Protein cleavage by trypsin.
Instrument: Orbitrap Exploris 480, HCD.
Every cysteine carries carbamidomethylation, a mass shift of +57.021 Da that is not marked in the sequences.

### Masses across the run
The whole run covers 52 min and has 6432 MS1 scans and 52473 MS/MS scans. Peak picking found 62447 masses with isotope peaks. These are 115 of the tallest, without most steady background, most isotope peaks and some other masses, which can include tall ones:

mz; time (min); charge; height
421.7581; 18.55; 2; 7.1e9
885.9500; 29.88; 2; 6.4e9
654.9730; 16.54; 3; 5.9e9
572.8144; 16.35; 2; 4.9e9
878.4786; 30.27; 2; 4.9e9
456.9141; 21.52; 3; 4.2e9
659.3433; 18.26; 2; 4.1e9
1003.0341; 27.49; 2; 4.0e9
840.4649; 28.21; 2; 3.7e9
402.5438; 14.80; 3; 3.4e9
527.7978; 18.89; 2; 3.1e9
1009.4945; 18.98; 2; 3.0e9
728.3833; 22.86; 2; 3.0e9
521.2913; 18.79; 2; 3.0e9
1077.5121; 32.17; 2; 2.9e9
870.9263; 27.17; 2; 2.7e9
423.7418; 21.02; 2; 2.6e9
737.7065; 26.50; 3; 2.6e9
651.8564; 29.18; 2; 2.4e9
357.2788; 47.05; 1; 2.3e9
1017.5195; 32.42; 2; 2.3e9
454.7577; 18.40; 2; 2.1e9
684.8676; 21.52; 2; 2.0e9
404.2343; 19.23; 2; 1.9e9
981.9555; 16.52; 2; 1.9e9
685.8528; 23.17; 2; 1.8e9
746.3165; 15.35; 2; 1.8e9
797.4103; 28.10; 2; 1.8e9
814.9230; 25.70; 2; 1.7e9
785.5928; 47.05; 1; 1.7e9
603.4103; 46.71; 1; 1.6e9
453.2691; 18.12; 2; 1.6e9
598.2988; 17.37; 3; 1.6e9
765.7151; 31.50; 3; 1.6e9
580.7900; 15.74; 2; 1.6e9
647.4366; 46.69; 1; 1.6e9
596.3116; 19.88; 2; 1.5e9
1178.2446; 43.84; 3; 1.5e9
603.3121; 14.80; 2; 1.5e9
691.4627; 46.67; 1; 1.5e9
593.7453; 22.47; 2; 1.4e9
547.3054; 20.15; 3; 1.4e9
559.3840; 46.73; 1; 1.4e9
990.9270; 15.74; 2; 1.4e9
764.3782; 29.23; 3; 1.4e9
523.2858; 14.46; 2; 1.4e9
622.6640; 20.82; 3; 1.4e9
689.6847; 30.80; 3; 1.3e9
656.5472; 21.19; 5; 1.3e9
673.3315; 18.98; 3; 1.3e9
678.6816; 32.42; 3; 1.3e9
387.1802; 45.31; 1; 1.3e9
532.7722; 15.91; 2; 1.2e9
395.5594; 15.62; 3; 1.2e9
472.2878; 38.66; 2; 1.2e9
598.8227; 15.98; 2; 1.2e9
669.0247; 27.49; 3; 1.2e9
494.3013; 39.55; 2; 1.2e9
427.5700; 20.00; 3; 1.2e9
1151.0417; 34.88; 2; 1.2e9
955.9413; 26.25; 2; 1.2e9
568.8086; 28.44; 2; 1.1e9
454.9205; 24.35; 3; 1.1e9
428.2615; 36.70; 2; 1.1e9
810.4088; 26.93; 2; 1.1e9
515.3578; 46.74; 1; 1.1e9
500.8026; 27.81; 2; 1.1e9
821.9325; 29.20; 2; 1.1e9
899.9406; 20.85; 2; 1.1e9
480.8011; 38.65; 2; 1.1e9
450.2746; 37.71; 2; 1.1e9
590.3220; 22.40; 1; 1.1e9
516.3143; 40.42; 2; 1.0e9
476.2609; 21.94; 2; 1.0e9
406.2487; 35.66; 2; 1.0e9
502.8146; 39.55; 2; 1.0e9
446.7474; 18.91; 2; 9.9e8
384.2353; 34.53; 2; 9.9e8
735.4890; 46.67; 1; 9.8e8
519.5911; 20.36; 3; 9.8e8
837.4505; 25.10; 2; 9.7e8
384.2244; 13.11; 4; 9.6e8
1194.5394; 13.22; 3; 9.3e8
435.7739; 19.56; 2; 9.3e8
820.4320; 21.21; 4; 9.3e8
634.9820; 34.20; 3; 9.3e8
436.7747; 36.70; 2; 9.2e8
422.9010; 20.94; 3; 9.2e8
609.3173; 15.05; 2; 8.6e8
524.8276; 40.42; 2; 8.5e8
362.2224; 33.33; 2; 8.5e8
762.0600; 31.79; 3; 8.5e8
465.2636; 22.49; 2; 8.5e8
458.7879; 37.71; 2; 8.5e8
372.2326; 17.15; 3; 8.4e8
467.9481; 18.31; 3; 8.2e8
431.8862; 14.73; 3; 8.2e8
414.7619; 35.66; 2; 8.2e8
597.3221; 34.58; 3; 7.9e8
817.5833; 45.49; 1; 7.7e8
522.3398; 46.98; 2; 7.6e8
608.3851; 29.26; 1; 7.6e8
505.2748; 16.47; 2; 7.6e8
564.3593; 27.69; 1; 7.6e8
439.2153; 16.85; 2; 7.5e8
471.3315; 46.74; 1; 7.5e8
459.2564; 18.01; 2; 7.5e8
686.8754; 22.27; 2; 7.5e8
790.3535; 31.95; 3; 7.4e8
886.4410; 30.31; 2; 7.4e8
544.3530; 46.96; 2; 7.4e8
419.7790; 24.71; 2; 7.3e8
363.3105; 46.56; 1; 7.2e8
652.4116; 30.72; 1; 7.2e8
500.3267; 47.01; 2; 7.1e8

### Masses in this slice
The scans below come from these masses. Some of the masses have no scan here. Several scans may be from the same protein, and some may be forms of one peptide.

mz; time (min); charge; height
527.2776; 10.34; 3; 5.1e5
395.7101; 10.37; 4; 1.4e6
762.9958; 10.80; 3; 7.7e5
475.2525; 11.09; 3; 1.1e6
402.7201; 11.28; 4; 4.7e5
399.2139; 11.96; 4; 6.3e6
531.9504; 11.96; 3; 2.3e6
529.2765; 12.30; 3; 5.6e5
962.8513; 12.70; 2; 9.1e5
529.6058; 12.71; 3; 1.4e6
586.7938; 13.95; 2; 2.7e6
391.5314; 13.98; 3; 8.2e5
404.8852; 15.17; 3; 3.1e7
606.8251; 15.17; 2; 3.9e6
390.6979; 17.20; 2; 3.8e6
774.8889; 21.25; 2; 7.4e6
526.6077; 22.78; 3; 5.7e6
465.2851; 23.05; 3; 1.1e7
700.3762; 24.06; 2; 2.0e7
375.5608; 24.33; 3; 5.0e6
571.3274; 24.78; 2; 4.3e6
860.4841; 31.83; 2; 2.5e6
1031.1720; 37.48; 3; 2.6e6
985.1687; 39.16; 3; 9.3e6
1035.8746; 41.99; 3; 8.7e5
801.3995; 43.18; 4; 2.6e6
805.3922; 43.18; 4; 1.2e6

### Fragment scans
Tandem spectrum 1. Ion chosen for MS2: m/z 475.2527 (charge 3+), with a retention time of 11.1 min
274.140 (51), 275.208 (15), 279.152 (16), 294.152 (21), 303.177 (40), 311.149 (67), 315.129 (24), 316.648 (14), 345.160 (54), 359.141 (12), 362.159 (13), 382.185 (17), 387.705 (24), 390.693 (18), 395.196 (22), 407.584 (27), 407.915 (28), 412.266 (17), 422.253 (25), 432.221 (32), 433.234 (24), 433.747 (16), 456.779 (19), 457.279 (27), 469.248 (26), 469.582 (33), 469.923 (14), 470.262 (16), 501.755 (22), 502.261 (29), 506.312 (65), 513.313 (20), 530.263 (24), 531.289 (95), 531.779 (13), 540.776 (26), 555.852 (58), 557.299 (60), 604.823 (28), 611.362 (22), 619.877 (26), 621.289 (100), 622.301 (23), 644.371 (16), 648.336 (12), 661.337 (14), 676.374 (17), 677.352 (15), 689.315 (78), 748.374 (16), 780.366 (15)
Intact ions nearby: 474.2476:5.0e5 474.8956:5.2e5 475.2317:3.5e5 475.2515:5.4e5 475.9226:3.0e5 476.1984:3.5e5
Shortlist:
#1 KGHVPM[Oxidation]NIVEQR (0.99)
Labelled peaks: 303.177: y2+; 359.141: internal PM[Oxidation]N; 382.185: b7-NH3++; 390.693: b7++; 422.253: b4+; 432.221: y3+; 469.248: precursor-H2O+++; 469.582: precursor-NH3+++; 470.262: internal IVEQ; 501.755: y8++; 531.289: y4+; 644.371: y5+; 648.336: y11++
Probable co-eluting peptide: SHHNVGGLPETM[Oxidation]K [z=3] - 362.159: b3+; 395.196: y3+; 621.289: y5+; 689.315: b7+

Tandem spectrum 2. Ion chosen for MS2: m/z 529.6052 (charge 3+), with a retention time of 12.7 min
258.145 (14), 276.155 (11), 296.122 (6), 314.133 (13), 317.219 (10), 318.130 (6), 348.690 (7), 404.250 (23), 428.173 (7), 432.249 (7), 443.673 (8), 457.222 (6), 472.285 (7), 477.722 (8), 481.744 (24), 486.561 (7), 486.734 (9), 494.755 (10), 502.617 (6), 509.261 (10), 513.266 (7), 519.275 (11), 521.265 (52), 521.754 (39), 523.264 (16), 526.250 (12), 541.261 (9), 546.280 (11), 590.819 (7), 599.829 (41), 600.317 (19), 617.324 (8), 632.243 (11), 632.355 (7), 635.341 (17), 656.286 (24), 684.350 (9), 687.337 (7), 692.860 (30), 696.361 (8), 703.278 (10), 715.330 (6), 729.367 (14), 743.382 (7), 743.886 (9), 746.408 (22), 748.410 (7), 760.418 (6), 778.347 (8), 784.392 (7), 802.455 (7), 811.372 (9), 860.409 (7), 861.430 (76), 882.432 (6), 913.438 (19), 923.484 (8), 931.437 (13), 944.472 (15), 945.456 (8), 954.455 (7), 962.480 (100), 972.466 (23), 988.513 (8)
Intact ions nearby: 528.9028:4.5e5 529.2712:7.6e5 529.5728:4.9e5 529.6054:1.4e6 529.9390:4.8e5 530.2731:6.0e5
Shortlist:
#1 TTDAPIKNEANN[Deamidated]GLK (0.95)
Labelled peaks: 317.219: y3+; 318.130: b3+; 432.249: y4+; 494.755: y9++; 521.265: b10++; 546.280: y5+; 590.819: y11-H2O++; 599.829: y11++; 617.324: y6+; 635.341: y12++; 684.350: y13-NH3++; 692.860: y13++; 743.382: y14++; 743.886: y14++ isotope; 860.409: y8+; 988.513: y9+

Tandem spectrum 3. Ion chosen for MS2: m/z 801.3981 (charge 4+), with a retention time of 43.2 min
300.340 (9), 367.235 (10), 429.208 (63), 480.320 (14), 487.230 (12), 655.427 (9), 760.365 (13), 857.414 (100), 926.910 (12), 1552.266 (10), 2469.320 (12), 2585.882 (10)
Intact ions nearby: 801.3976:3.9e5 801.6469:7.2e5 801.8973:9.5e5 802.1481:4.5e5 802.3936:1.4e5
Shortlist:
#1 EYPAGEPIKINDMEIAAVYLQPIDMEPR (0.60)
Labelled peaks: 429.208: y7++; 760.365: y6+; 857.414: b8+

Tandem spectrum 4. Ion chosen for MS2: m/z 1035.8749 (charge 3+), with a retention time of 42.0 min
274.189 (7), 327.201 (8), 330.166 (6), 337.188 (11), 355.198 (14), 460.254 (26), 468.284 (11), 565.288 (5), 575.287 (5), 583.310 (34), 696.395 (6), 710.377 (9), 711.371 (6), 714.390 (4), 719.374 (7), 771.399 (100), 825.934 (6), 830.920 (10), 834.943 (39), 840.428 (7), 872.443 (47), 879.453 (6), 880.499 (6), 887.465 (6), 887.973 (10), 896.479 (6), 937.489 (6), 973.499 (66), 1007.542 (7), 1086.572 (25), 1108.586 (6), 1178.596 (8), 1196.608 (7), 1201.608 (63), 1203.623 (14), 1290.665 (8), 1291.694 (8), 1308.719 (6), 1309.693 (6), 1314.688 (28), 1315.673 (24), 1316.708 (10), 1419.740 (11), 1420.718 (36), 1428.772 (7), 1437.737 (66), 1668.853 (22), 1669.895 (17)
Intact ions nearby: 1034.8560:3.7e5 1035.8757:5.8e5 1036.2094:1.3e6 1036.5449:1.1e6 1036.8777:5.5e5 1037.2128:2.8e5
Shortlist:
#1 QILDWHTLTSLEPGSLIDLTTPVDGEVR (0.99)
Labelled peaks: 274.189: y2+; 330.166: internal SLE; 355.198: internal PGSL; 460.254: y4+; 468.284: internal PGSLI; 575.287: y5+; 583.310: internal PGSLID; 710.377: b12-H2O++; 714.390: y13++; 719.374: b12++; 771.399: y7+; 825.934: y16-H2O++; 830.920: b15-H2O++; 834.943: y16++; 872.443: y8+; 887.465: b16-H2O++; 887.973: b16-H2O++ isotope; 896.479: b16++; 973.499: y9+; 1007.542: b8+; 1086.572: y10+; 1108.586: b9+; 1178.596: b10-NH3+; 1201.608: y11+; 1290.665: b11-H2O+; 1308.719: b11+; 1309.693: y24-H2O++; 1314.688: y12+; 1419.740: b12-H2O+; 1420.718: b12-NH3+; 1437.737: b12+; 1668.853: y16+

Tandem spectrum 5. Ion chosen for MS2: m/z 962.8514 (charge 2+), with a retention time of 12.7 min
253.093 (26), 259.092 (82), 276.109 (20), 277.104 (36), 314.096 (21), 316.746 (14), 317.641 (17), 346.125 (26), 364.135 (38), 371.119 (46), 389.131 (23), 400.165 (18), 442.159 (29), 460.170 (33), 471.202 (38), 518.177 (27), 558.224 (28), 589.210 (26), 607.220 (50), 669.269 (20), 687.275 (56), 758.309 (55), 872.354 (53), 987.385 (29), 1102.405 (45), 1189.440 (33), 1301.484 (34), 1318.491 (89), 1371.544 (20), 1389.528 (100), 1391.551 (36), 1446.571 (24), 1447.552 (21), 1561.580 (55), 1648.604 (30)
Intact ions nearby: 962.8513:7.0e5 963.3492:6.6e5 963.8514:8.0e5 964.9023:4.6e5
Shortlist:
#1 HDFASEANDDSEAGDSEE (0.99)
Labelled peaks: 253.093: b2+; 259.092: y2-H2O+; 277.104: y2+; 346.125: y3-H2O+; 364.135: y3+; 389.131: internal GDSE; 400.165: b3+; 471.202: b4+; 518.177: y5-H2O+; 558.224: b5+; 589.210: y6-H2O+; 607.220: y6+; 669.269: b6-H2O+; 687.275: b6+; 758.309: b7+; 872.354: b8+; 987.385: b9+; 1102.405: b10+; 1189.440: b11+; 1318.491: b12+; 1389.528: b13+; 1561.580: b15+; 1648.604: b16+

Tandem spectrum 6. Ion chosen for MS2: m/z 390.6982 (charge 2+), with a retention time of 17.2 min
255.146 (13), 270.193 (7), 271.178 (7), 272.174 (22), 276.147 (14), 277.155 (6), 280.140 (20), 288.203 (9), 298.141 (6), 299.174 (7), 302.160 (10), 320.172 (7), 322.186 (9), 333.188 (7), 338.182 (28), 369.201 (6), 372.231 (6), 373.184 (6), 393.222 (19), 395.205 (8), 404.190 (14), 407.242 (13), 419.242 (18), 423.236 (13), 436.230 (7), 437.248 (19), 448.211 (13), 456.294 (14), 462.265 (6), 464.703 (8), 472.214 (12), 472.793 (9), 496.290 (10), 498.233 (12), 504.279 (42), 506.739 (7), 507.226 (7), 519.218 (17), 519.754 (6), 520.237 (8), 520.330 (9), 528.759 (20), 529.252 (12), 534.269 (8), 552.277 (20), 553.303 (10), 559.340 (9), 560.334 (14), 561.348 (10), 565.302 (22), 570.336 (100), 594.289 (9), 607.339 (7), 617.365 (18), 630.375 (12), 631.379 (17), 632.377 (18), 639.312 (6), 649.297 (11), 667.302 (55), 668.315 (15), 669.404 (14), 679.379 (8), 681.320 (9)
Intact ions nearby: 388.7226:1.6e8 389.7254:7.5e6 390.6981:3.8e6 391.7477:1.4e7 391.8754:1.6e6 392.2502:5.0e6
Shortlist: none found

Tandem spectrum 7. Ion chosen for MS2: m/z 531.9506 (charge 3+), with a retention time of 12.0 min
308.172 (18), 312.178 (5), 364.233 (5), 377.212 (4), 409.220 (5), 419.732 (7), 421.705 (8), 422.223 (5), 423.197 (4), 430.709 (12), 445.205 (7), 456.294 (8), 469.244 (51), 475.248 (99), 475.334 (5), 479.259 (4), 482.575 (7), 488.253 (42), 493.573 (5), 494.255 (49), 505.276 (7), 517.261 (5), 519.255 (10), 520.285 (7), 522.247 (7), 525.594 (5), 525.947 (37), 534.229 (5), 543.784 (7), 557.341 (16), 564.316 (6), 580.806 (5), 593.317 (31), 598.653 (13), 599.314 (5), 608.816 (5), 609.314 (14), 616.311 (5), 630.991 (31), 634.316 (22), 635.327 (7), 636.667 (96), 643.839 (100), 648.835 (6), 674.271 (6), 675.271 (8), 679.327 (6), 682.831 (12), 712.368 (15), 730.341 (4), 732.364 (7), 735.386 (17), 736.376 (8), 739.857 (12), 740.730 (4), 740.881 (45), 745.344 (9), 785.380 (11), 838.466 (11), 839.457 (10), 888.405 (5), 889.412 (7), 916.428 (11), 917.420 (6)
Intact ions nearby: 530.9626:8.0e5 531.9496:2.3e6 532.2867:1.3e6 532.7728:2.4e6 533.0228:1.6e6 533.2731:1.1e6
Shortlist:
#1 IGHTVEREDTPAVR[Methyl] (0.85)
Labelled peaks: 308.172: b3+; 409.220: b4+; 456.294: y4+; 475.248: y12+++; 479.259: y8++; 494.255: y13+++; 519.255: b9++; 525.947: precursor-H2O+++; 543.784: y9++; 557.341: y5+; 593.317: y10++; 635.327: y11-NH3++; 643.839: y11++; 712.368: y12++; 732.364: y13-NH3++; 740.881: y13++

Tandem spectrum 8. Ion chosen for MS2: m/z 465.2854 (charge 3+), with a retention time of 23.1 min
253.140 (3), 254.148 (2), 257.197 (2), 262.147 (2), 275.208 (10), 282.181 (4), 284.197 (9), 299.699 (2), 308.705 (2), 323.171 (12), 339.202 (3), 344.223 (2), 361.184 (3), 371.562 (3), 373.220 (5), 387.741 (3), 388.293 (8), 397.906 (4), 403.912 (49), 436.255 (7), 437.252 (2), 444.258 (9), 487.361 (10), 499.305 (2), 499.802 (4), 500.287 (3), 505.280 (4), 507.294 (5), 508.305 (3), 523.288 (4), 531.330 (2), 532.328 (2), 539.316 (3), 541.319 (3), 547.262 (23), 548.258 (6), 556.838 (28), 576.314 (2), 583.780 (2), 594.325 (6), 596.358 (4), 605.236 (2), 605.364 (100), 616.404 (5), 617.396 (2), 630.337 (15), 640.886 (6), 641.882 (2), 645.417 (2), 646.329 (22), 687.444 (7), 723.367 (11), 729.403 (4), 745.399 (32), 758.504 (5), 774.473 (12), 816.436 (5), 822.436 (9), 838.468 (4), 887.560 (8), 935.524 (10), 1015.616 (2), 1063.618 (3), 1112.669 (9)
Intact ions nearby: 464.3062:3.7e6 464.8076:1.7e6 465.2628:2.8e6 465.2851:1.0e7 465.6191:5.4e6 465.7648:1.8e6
Shortlist:
#1 IAPPQISAEVLKK (0.99)
Labelled peaks: 257.197: y2-H2O+; 275.208: y2+; 282.181: b3+; 299.699: y5-H2O++; 308.705: y5++; 323.171: internal PPQ; 339.202: internal PQI; 344.223: y6++; 371.562: y10+++; 387.741: y7++; 388.293: y3+; 403.912: y11+++; 436.255: internal PPQI; 487.361: y4+; 499.305: y9-H2O++; 499.802: y9-NH3++; 507.294: b5+; 523.288: internal PPQIS; 556.838: y10++; 594.325: internal PPQISA; 596.358: y11-H2O++; 605.364: y11++; 616.404: y5+; 640.886: y12++; 687.444: y6+; 774.473: y7+; 887.560: y8+; 1015.616: y9+; 1112.669: y10+
Probable co-eluting peptide: LSVWAPTR [z=2] - 373.220: y3+; 444.258: y4+; 630.337: y5+; 729.403: y6+; 816.436: y7+

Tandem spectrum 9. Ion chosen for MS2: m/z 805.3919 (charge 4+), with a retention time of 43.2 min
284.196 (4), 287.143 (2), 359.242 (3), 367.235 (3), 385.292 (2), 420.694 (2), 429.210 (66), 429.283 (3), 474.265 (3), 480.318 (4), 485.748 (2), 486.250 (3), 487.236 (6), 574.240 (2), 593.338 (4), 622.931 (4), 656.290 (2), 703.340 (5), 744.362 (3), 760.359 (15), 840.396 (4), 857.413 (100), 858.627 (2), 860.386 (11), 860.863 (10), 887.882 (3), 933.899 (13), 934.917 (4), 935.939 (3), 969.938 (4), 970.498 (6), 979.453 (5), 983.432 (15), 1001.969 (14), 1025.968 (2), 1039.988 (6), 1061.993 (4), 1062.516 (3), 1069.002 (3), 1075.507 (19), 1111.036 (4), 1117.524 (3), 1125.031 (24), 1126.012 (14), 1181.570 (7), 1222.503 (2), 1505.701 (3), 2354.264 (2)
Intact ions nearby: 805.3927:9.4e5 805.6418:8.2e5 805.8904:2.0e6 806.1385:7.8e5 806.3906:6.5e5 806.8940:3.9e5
Shortlist:
#1 EYPAGEPIKINDM[Oxidation]EIAAVYQLPIDMEPR (0.35)
#2 EYPAGEPIKINDM[Oxidation]EIAAVYLQPIDMEPR (0.25)
Two adjacent residues could be the other way round.
Labelled peaks, assuming the first: 420.694: y7-NH3++; 429.210: y7++; 485.748: y8++; 760.359: y6+; 840.396: y7-NH3+; 857.413: b8+; 970.498: y8+; 1117.524: y19++; 1125.031: b20++; 1181.570: b21++

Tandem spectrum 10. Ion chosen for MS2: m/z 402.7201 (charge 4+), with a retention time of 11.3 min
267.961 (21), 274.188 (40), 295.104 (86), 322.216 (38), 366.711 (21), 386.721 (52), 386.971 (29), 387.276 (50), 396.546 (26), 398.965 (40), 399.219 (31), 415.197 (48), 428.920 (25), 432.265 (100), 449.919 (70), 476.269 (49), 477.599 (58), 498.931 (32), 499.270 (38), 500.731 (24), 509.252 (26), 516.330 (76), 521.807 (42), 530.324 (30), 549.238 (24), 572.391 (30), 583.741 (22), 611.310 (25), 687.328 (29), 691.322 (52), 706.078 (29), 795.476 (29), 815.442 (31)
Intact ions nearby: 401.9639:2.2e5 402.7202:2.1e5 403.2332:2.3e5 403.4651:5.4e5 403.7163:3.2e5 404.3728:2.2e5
Shortlist:
#1 LM[Oxidation]GTM[Oxidation]KEAAAGKLVR (0.40)
Labelled peaks: 274.188: y2+; 322.216: y6++; 386.721: precursor-CH4SO++++; 386.971: precursor-CH4SO++++ isotope; 387.276: y3+; 449.919: y13+++; 498.931: y14+++; 572.391: y5+; 611.310: b12++

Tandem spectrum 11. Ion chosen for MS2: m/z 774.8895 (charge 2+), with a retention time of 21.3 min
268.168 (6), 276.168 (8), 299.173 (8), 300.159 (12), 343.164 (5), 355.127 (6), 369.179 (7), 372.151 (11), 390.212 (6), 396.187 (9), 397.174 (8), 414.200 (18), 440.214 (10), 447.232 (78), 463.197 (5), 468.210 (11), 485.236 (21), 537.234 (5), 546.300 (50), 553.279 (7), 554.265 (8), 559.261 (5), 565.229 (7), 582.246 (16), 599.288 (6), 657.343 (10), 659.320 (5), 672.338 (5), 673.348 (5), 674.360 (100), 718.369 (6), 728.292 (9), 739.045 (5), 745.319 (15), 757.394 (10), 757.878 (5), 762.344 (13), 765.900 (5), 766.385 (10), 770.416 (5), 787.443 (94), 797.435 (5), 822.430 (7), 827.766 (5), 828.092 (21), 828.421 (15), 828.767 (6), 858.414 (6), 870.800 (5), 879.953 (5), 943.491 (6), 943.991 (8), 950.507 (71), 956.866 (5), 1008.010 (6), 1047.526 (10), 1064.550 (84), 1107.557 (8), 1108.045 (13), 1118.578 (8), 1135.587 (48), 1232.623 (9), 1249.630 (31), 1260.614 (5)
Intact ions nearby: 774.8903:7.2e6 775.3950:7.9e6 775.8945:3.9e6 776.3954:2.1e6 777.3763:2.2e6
Shortlist:
#1 ADLNANYIQVGNTR (0.99)
Labelled peaks: 276.168: y2+; 299.173: internal LNA; 300.159: b3+; 343.164: internal DLN; 390.212: y3+; 396.187: b4-H2O+; 397.174: b4-NH3+; 414.200: b4+; 447.232: y4+; 463.197: internal NANY; 468.210: b5-NH3+; 485.236: b5+; 546.300: y5+; 673.348: y12-NH3++; 674.360: y6+; 745.319: b7-NH3+; 762.344: b7+; 766.385: precursor-NH3++; 770.416: y7-NH3+; 787.443: y7+; 950.507: y8+; 1047.526: y9-NH3+; 1064.550: y9+; 1135.587: y10+; 1249.630: y11+

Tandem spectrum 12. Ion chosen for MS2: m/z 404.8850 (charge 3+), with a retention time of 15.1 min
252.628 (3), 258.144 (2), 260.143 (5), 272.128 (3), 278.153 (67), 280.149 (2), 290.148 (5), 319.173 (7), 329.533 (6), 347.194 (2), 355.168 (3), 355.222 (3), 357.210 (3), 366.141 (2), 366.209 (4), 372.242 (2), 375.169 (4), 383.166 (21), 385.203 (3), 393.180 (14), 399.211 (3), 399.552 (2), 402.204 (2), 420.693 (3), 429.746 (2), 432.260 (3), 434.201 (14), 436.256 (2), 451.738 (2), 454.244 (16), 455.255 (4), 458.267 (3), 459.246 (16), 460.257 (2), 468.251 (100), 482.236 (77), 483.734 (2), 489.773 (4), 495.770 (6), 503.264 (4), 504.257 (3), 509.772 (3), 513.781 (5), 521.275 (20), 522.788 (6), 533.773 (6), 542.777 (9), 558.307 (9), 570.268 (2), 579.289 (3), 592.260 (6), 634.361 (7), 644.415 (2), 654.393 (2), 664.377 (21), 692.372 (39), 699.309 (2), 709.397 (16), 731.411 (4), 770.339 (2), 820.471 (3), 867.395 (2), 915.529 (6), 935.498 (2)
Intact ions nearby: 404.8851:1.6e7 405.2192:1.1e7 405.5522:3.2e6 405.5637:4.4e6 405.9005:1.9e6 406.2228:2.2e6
Shortlist:
#1 HNVDILVGAM[Oxidation]K (0.90)
Labelled peaks: 252.628: y5-NH3++; 290.148: b5++; 399.211: precursor-NH3+++; 451.738: b9-NH3++; 460.257: b9++; 521.275: y5+; 533.773: b10++; 579.289: b5+; 634.361: y6+; 664.377: a6+; 692.372: b6+

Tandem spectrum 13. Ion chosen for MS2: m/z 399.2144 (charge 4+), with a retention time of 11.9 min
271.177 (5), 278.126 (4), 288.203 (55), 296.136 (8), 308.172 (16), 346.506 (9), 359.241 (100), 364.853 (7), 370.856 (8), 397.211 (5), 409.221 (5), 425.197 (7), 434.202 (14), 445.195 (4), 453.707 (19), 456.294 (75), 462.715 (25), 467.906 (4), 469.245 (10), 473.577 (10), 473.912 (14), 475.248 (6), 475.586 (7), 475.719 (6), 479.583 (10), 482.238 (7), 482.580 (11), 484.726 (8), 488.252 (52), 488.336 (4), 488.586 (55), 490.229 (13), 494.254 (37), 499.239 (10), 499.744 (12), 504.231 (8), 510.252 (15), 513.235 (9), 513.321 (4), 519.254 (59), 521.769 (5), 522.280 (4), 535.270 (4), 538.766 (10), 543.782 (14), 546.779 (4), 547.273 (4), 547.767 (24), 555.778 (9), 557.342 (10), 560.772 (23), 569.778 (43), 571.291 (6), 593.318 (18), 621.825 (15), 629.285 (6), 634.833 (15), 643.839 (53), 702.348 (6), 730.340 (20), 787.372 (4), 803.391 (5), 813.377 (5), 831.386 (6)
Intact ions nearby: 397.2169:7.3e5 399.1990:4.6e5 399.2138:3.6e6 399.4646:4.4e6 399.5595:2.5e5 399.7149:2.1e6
The same neutral mass as scan 7, at another charge and at about the same time. Recurring here: that scan's b9++, y4+, y5+, y9++, y10++, y11++, y12+++ and y13+++.
Shortlist:
#1 IGHTVEREDTPAVR[Methyl] (0.90)
Labelled peaks: 271.177: y2-NH3+; 278.126: internal GHT-H2O; 288.203: y2+; 296.136: internal GHT; 308.172: b3+; 346.506: b9+++; 359.241: y3+; 409.221: b4+; 456.294: y4+; 469.245: b13+++; 475.248: y12+++; 475.586: y12+++ isotope; 494.254: y13+++; 510.252: b9-H2O++; 519.254: b9++; 535.270: y9-NH3++; 543.782: y9++; 557.342: y5+; 560.772: b10-H2O++; 569.778: b10++; 593.318: y10++; 634.833: y11-H2O++; 643.839: y11++

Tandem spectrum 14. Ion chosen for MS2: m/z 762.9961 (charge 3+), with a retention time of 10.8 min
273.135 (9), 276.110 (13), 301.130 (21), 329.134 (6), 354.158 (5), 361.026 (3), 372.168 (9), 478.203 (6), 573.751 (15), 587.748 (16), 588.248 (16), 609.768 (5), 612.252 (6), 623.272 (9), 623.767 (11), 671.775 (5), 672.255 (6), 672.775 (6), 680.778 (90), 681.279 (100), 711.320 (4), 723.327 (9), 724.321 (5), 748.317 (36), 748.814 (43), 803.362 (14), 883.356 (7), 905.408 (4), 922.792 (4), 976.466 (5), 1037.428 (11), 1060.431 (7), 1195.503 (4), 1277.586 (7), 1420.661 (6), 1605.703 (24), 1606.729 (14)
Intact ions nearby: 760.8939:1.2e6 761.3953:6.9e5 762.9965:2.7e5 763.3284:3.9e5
Shortlist:
#1 DALEMCYQAIDQGASGVDMGR (0.50)
Labelled peaks: 478.203: y4+; 1195.503: b10+

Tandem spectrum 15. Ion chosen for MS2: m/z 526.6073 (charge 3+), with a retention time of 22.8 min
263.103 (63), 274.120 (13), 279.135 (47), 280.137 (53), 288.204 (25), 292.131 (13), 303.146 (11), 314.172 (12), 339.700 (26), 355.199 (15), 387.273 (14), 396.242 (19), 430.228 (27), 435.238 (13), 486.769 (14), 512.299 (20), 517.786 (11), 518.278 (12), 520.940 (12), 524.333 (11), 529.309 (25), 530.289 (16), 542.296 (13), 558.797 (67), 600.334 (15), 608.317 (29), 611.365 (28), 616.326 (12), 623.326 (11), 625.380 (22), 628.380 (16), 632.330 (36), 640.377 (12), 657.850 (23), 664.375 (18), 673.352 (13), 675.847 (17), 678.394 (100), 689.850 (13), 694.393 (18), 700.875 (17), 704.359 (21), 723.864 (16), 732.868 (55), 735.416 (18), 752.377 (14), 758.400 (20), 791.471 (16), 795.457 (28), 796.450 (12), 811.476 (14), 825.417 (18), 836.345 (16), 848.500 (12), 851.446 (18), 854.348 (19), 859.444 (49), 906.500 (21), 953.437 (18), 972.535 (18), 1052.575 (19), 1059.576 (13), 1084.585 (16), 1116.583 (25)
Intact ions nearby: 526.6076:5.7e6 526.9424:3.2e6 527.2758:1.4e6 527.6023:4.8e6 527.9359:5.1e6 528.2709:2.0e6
Shortlist:
#1 LGGSFGSLTM[Oxidation]SHVIR (0.99)
Labelled peaks: 274.120: internal GSF-H2O; 288.204: y2+; 292.131: internal GSF; 387.273: y3+; 430.228: y7++; 486.769: y8++; 520.940: precursor-NH3+++; 524.333: y4+; 530.289: y9++; 558.797: y10++; 600.334: y11-CH4SO++; 611.365: y5+; 623.326: y11-H2O++; 632.330: y11++; 675.847: y12++; 700.875: y14-CH4SO++; 704.359: y13++; 723.864: y14-H2O++; 732.868: y14++; 758.400: y6+; 859.444: y7+; 972.535: y8+; 1059.576: y9+; 1116.583: y10+

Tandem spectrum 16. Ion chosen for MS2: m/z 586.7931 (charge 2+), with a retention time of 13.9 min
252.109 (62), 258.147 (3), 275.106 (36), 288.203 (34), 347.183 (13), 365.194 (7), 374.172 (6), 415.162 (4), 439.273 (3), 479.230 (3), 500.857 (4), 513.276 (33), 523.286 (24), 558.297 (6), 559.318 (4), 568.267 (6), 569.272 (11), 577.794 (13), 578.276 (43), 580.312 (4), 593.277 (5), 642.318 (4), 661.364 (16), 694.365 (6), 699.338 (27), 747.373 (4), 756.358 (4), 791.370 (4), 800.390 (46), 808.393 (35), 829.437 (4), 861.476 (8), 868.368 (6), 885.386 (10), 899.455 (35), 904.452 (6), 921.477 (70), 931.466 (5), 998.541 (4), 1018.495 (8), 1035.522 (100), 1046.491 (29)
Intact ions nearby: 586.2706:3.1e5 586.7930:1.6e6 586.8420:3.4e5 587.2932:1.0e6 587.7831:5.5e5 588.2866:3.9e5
Shortlist:
#1 HNLNNYELR (0.99)
Labelled peaks: 252.109: b2+; 288.203: y2+; 347.183: b3-H2O+; 365.194: b3+; 479.230: b4+; 577.794: precursor-H2O++; 578.276: precursor-NH3++; 580.312: y4+; 593.277: b5+; 791.370: y6-NH3+; 808.393: y6+; 868.368: b7-NH3+; 885.386: b7+; 904.452: y7-NH3+; 921.477: y7+; 1018.495: y8-NH3+; 1035.522: y8+

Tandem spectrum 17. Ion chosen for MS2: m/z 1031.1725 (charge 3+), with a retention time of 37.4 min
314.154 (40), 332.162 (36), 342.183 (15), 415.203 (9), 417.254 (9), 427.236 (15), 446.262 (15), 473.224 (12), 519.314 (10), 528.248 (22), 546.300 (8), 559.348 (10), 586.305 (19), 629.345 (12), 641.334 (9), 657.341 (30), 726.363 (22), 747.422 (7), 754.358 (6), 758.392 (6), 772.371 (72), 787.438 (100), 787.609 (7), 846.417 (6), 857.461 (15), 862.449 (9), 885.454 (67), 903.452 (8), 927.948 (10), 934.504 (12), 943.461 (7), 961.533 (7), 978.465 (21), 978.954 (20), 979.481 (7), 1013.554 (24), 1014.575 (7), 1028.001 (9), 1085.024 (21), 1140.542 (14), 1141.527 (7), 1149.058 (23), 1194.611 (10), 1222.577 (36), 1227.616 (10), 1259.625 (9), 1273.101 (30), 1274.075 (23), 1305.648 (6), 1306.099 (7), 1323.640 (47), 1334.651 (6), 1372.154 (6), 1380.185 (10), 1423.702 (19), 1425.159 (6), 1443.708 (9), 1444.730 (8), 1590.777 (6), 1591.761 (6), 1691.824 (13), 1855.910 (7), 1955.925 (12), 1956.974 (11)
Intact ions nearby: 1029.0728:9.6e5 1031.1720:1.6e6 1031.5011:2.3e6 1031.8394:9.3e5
Shortlist:
#1 MLSITTFQNVTYTFSEHEVDIDSTIAK via the M+1 peak (0.99)
Labelled peaks: 314.154: b3-H2O+; 332.162: b3+; 427.236: b4-H2O+; 519.314: y5+; 546.300: b5+; 629.345: b6-H2O+; 747.422: y7+; 846.417: y15++; 862.449: y8+; 927.948: y16++; 961.533: y9+; 978.465: y17++; 1028.001: y18++; 1085.024: y19++; 1140.542: y20-NH3++; 1149.058: y20++; 1222.577: y21++; 1227.616: y11+; 1273.101: y22++; 1323.640: y23++; 1380.185: y24++; 1423.702: y25++; 1443.708: y13+; 1590.777: y14+; 1691.824: y15+; 1955.925: y17+

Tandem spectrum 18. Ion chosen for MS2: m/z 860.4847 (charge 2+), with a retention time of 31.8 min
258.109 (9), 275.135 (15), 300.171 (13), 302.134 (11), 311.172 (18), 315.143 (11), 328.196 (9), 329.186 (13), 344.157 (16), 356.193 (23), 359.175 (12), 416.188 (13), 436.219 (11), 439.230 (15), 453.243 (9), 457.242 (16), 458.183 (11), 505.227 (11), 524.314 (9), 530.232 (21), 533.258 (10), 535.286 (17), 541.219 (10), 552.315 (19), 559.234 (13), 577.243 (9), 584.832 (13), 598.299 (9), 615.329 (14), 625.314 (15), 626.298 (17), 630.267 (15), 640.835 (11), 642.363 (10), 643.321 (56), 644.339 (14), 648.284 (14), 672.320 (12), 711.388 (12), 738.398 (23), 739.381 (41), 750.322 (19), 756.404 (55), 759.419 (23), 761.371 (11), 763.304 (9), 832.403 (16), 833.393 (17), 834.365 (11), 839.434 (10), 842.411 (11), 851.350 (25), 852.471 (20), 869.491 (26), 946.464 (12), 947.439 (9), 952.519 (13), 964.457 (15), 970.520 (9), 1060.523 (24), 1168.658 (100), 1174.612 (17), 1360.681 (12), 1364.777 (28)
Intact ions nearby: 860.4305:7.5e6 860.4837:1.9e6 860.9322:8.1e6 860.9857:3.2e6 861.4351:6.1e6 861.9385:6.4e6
Shortlist:
#1 LGANPVPLQLAIGAEEK (0.90)
Labelled peaks: 258.109: internal GAE; 311.172: internal NPV; 328.196: a4+; 356.193: b4+; 436.219: b5-NH3+; 453.243: b5+; 533.258: y5+; 535.286: b6-NH3+; 552.315: b6+; 584.832: y11++; 1168.658: y11+; 1364.777: y13+

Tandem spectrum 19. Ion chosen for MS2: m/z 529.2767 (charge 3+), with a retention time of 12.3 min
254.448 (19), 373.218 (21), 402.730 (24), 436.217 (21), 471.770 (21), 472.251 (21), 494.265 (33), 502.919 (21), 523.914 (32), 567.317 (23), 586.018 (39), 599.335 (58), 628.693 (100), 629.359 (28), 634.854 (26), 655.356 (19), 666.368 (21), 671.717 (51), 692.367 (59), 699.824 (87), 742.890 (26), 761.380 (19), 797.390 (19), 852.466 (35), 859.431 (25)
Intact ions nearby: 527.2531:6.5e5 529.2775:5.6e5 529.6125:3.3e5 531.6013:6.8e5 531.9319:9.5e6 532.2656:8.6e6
Against scan 2, the neutral mass is about 0.99 Da lighter. Moved by the same mass, divided by the ion's charge: scan 2's y8+ to 859.431, y9++ to 494.265, y11++ to 599.335, y12++ to 634.854, y13++ to 692.367.
Shortlist:
#1 TTDAPIKNEANNGLK (0.90)
Labelled peaks: 494.265: y9++; 599.335: y11++; 634.854: y12++; 692.367: y13++; 742.890: y14++; 859.431: y8+

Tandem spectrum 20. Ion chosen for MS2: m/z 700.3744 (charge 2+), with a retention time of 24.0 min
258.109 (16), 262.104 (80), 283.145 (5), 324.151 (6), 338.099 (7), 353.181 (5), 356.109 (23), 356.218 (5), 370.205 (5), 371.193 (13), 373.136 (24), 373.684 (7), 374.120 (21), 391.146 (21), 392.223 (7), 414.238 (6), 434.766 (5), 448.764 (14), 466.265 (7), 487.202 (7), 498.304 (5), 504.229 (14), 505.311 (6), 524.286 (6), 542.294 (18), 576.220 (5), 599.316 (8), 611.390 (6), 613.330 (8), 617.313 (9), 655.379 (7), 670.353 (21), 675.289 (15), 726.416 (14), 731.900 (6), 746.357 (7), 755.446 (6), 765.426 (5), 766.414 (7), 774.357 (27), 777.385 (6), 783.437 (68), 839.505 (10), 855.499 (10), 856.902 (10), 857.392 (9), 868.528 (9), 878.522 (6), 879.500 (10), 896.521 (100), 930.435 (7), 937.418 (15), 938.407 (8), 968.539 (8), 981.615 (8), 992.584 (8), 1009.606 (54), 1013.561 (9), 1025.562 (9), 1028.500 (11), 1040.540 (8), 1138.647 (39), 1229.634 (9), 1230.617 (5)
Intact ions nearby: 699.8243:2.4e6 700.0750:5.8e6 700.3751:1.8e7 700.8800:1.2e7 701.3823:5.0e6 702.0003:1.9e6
Shortlist:
#1 DGLISSPIEELAR (0.90)
Labelled peaks: 414.238: y7++; 599.316: y5-H2O+; 617.313: y5+; 670.353: b7+; 765.426: b8-H2O+; 783.437: b8+
Probable co-eluting peptide: SCGRDVVYFCADDTHGTPIELNAAK [z=4] - 576.220: b5+; 675.289: b6+; 774.357: b7+; 855.499: y8+; 937.418: b8+; 1013.561: y10+

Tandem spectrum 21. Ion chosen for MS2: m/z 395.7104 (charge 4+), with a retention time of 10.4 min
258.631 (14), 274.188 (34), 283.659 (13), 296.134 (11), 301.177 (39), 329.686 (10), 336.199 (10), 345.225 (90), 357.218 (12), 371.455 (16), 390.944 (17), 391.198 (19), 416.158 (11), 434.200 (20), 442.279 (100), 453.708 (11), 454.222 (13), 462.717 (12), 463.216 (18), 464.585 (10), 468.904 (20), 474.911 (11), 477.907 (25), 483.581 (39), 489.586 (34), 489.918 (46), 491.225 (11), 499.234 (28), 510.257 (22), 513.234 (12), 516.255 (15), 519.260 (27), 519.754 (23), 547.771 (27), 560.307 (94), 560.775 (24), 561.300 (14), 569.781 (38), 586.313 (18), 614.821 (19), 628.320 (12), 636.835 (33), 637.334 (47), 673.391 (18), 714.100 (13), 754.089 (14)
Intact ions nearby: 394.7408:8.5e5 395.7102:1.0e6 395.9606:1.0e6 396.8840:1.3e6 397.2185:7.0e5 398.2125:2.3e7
Against scan 13, this peptide measures about 14.02 Da lighter. The peaks in common include that scan's b9++ and b10++. Shifted by that mass, divided by the ion's charge: that scan's y2+ to 274.188, y3+ to 345.225, y4+ to 442.279, y10++ to 586.313, y11++ to 636.835.
Shortlist:
#1 IGHTVEREDTPAVR (0.99)
Labelled peaks: 274.188: y2+; 329.686: y6++; 345.225: y3+; 442.279: y4+; 489.586: y13+++; 489.918: y13+++ isotope; 510.257: b9-H2O++; 519.260: b9++; 560.775: b10-H2O++; 569.781: b10++; 586.313: y10++; 628.320: y11-NH3++; 636.835: y11++; 637.334: b6+

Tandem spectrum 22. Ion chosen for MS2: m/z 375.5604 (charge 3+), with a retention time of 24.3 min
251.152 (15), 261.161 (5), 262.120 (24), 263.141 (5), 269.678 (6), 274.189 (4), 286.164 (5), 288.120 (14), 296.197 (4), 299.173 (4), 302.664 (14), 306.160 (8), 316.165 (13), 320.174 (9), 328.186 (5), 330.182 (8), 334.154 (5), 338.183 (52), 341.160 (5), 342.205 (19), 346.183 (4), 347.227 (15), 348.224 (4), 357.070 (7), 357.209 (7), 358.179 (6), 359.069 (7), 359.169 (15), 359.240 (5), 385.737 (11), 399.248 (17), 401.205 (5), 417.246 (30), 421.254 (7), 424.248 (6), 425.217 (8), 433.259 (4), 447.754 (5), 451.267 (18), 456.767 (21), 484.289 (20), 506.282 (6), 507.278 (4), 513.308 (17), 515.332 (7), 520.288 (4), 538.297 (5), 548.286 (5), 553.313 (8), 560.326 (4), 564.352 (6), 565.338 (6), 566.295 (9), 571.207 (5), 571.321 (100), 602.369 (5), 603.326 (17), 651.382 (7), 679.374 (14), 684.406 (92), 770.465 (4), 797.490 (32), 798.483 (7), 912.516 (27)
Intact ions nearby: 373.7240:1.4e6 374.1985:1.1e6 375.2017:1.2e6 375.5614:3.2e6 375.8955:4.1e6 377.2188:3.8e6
Shortlist:
#1 VLDLISHISK (0.99)
Labelled peaks: 251.152: internal HI; 286.164: y5++; 320.174: internal ISH-H2O; 328.186: b3+; 338.183: internal ISH; 342.205: internal LDL; 347.227: y3+; 399.248: y7++; 425.217: internal SHIS; 447.754: y8-H2O++; 451.267: internal LISH; 456.767: y8++; 484.289: y4+; 513.308: y9++; 553.313: y5-H2O+; 571.321: y5+; 684.406: y6+; 797.490: y7+; 912.516: y8+

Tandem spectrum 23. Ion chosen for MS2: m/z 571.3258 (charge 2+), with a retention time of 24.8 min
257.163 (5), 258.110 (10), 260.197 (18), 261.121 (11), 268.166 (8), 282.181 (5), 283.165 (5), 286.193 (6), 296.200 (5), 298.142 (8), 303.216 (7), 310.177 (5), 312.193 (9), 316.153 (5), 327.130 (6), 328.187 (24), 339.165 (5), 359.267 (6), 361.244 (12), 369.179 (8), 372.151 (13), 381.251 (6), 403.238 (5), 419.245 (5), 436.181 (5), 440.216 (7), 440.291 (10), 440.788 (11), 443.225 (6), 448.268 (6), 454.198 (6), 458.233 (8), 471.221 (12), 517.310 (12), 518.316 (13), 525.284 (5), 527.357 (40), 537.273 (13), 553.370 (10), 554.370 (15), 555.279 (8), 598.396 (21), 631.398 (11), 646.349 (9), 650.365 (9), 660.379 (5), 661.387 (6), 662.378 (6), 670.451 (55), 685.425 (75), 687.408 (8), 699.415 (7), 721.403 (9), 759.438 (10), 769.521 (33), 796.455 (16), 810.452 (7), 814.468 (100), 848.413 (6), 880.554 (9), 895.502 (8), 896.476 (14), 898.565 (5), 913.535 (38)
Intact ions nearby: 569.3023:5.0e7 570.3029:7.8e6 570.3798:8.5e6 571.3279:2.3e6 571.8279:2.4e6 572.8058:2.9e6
Shortlist:
#1 DLVESAPAVLK (0.99)
Labelled peaks: 260.197: y2+; 268.166: internal PAV; 298.142: internal VES-H2O; 310.177: b3-H2O+; 316.153: internal VES; 328.187: b3+; 359.267: y3+; 381.251: internal PAVL; 448.268: y9-H2O++; 527.357: y5+; 598.396: y6+; 685.425: y7+; 796.455: y8-H2O+; 814.468: y8+; 913.535: y9+

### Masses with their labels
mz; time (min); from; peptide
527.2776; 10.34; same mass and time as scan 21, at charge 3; IGHTVEREDTPAVR
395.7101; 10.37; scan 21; IGHTVEREDTPAVR
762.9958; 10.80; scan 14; DALEMCYQAIDQGASGVDMGR (uncertain)
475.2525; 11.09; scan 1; KGHVPM[Oxidation]NIVEQR
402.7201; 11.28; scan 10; LM[Oxidation]GTM[Oxidation]KEAAAGKLVR (only a guess)
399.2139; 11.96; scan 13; IGHTVEREDTPAVR[Methyl]
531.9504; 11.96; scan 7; IGHTVEREDTPAVR[Methyl]
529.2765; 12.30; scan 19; TTDAPIKNEANNGLK
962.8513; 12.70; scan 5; HDFASEANDDSEAGDSEE
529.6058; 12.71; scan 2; TTDAPIKNEANN[Deamidated]GLK
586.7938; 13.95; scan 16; HNLNNYELR
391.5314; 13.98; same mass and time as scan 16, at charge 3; HNLNNYELR
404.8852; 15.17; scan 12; HNVDILVGAM[Oxidation]K
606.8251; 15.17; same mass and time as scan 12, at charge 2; HNVDILVGAM[Oxidation]K
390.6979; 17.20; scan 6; unknown
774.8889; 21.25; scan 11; ADLNANYIQVGNTR
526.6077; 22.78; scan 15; LGGSFGSLTM[Oxidation]SHVIR
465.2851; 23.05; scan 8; IAPPQISAEVLKK
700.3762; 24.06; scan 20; DGLISSPIEELAR
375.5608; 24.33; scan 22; VLDLISHISK
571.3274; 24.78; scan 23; DLVESAPAVLK
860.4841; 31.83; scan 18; LGANPVPLQLAIGAEEK
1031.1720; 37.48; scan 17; MLSITTFQNVTYTFSEHEVDIDSTIAK via the M+1 peak
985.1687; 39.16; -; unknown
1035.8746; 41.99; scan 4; QILDWHTLTSLEPGSLIDLTTPVDGEVR
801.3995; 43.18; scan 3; EYPAGEPIKINDMEIAAVYLQPIDMEPR (uncertain)
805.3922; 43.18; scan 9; EYPAGEPIKINDM[Oxidation]EIAAVYQLPIDMEPR (only a guess)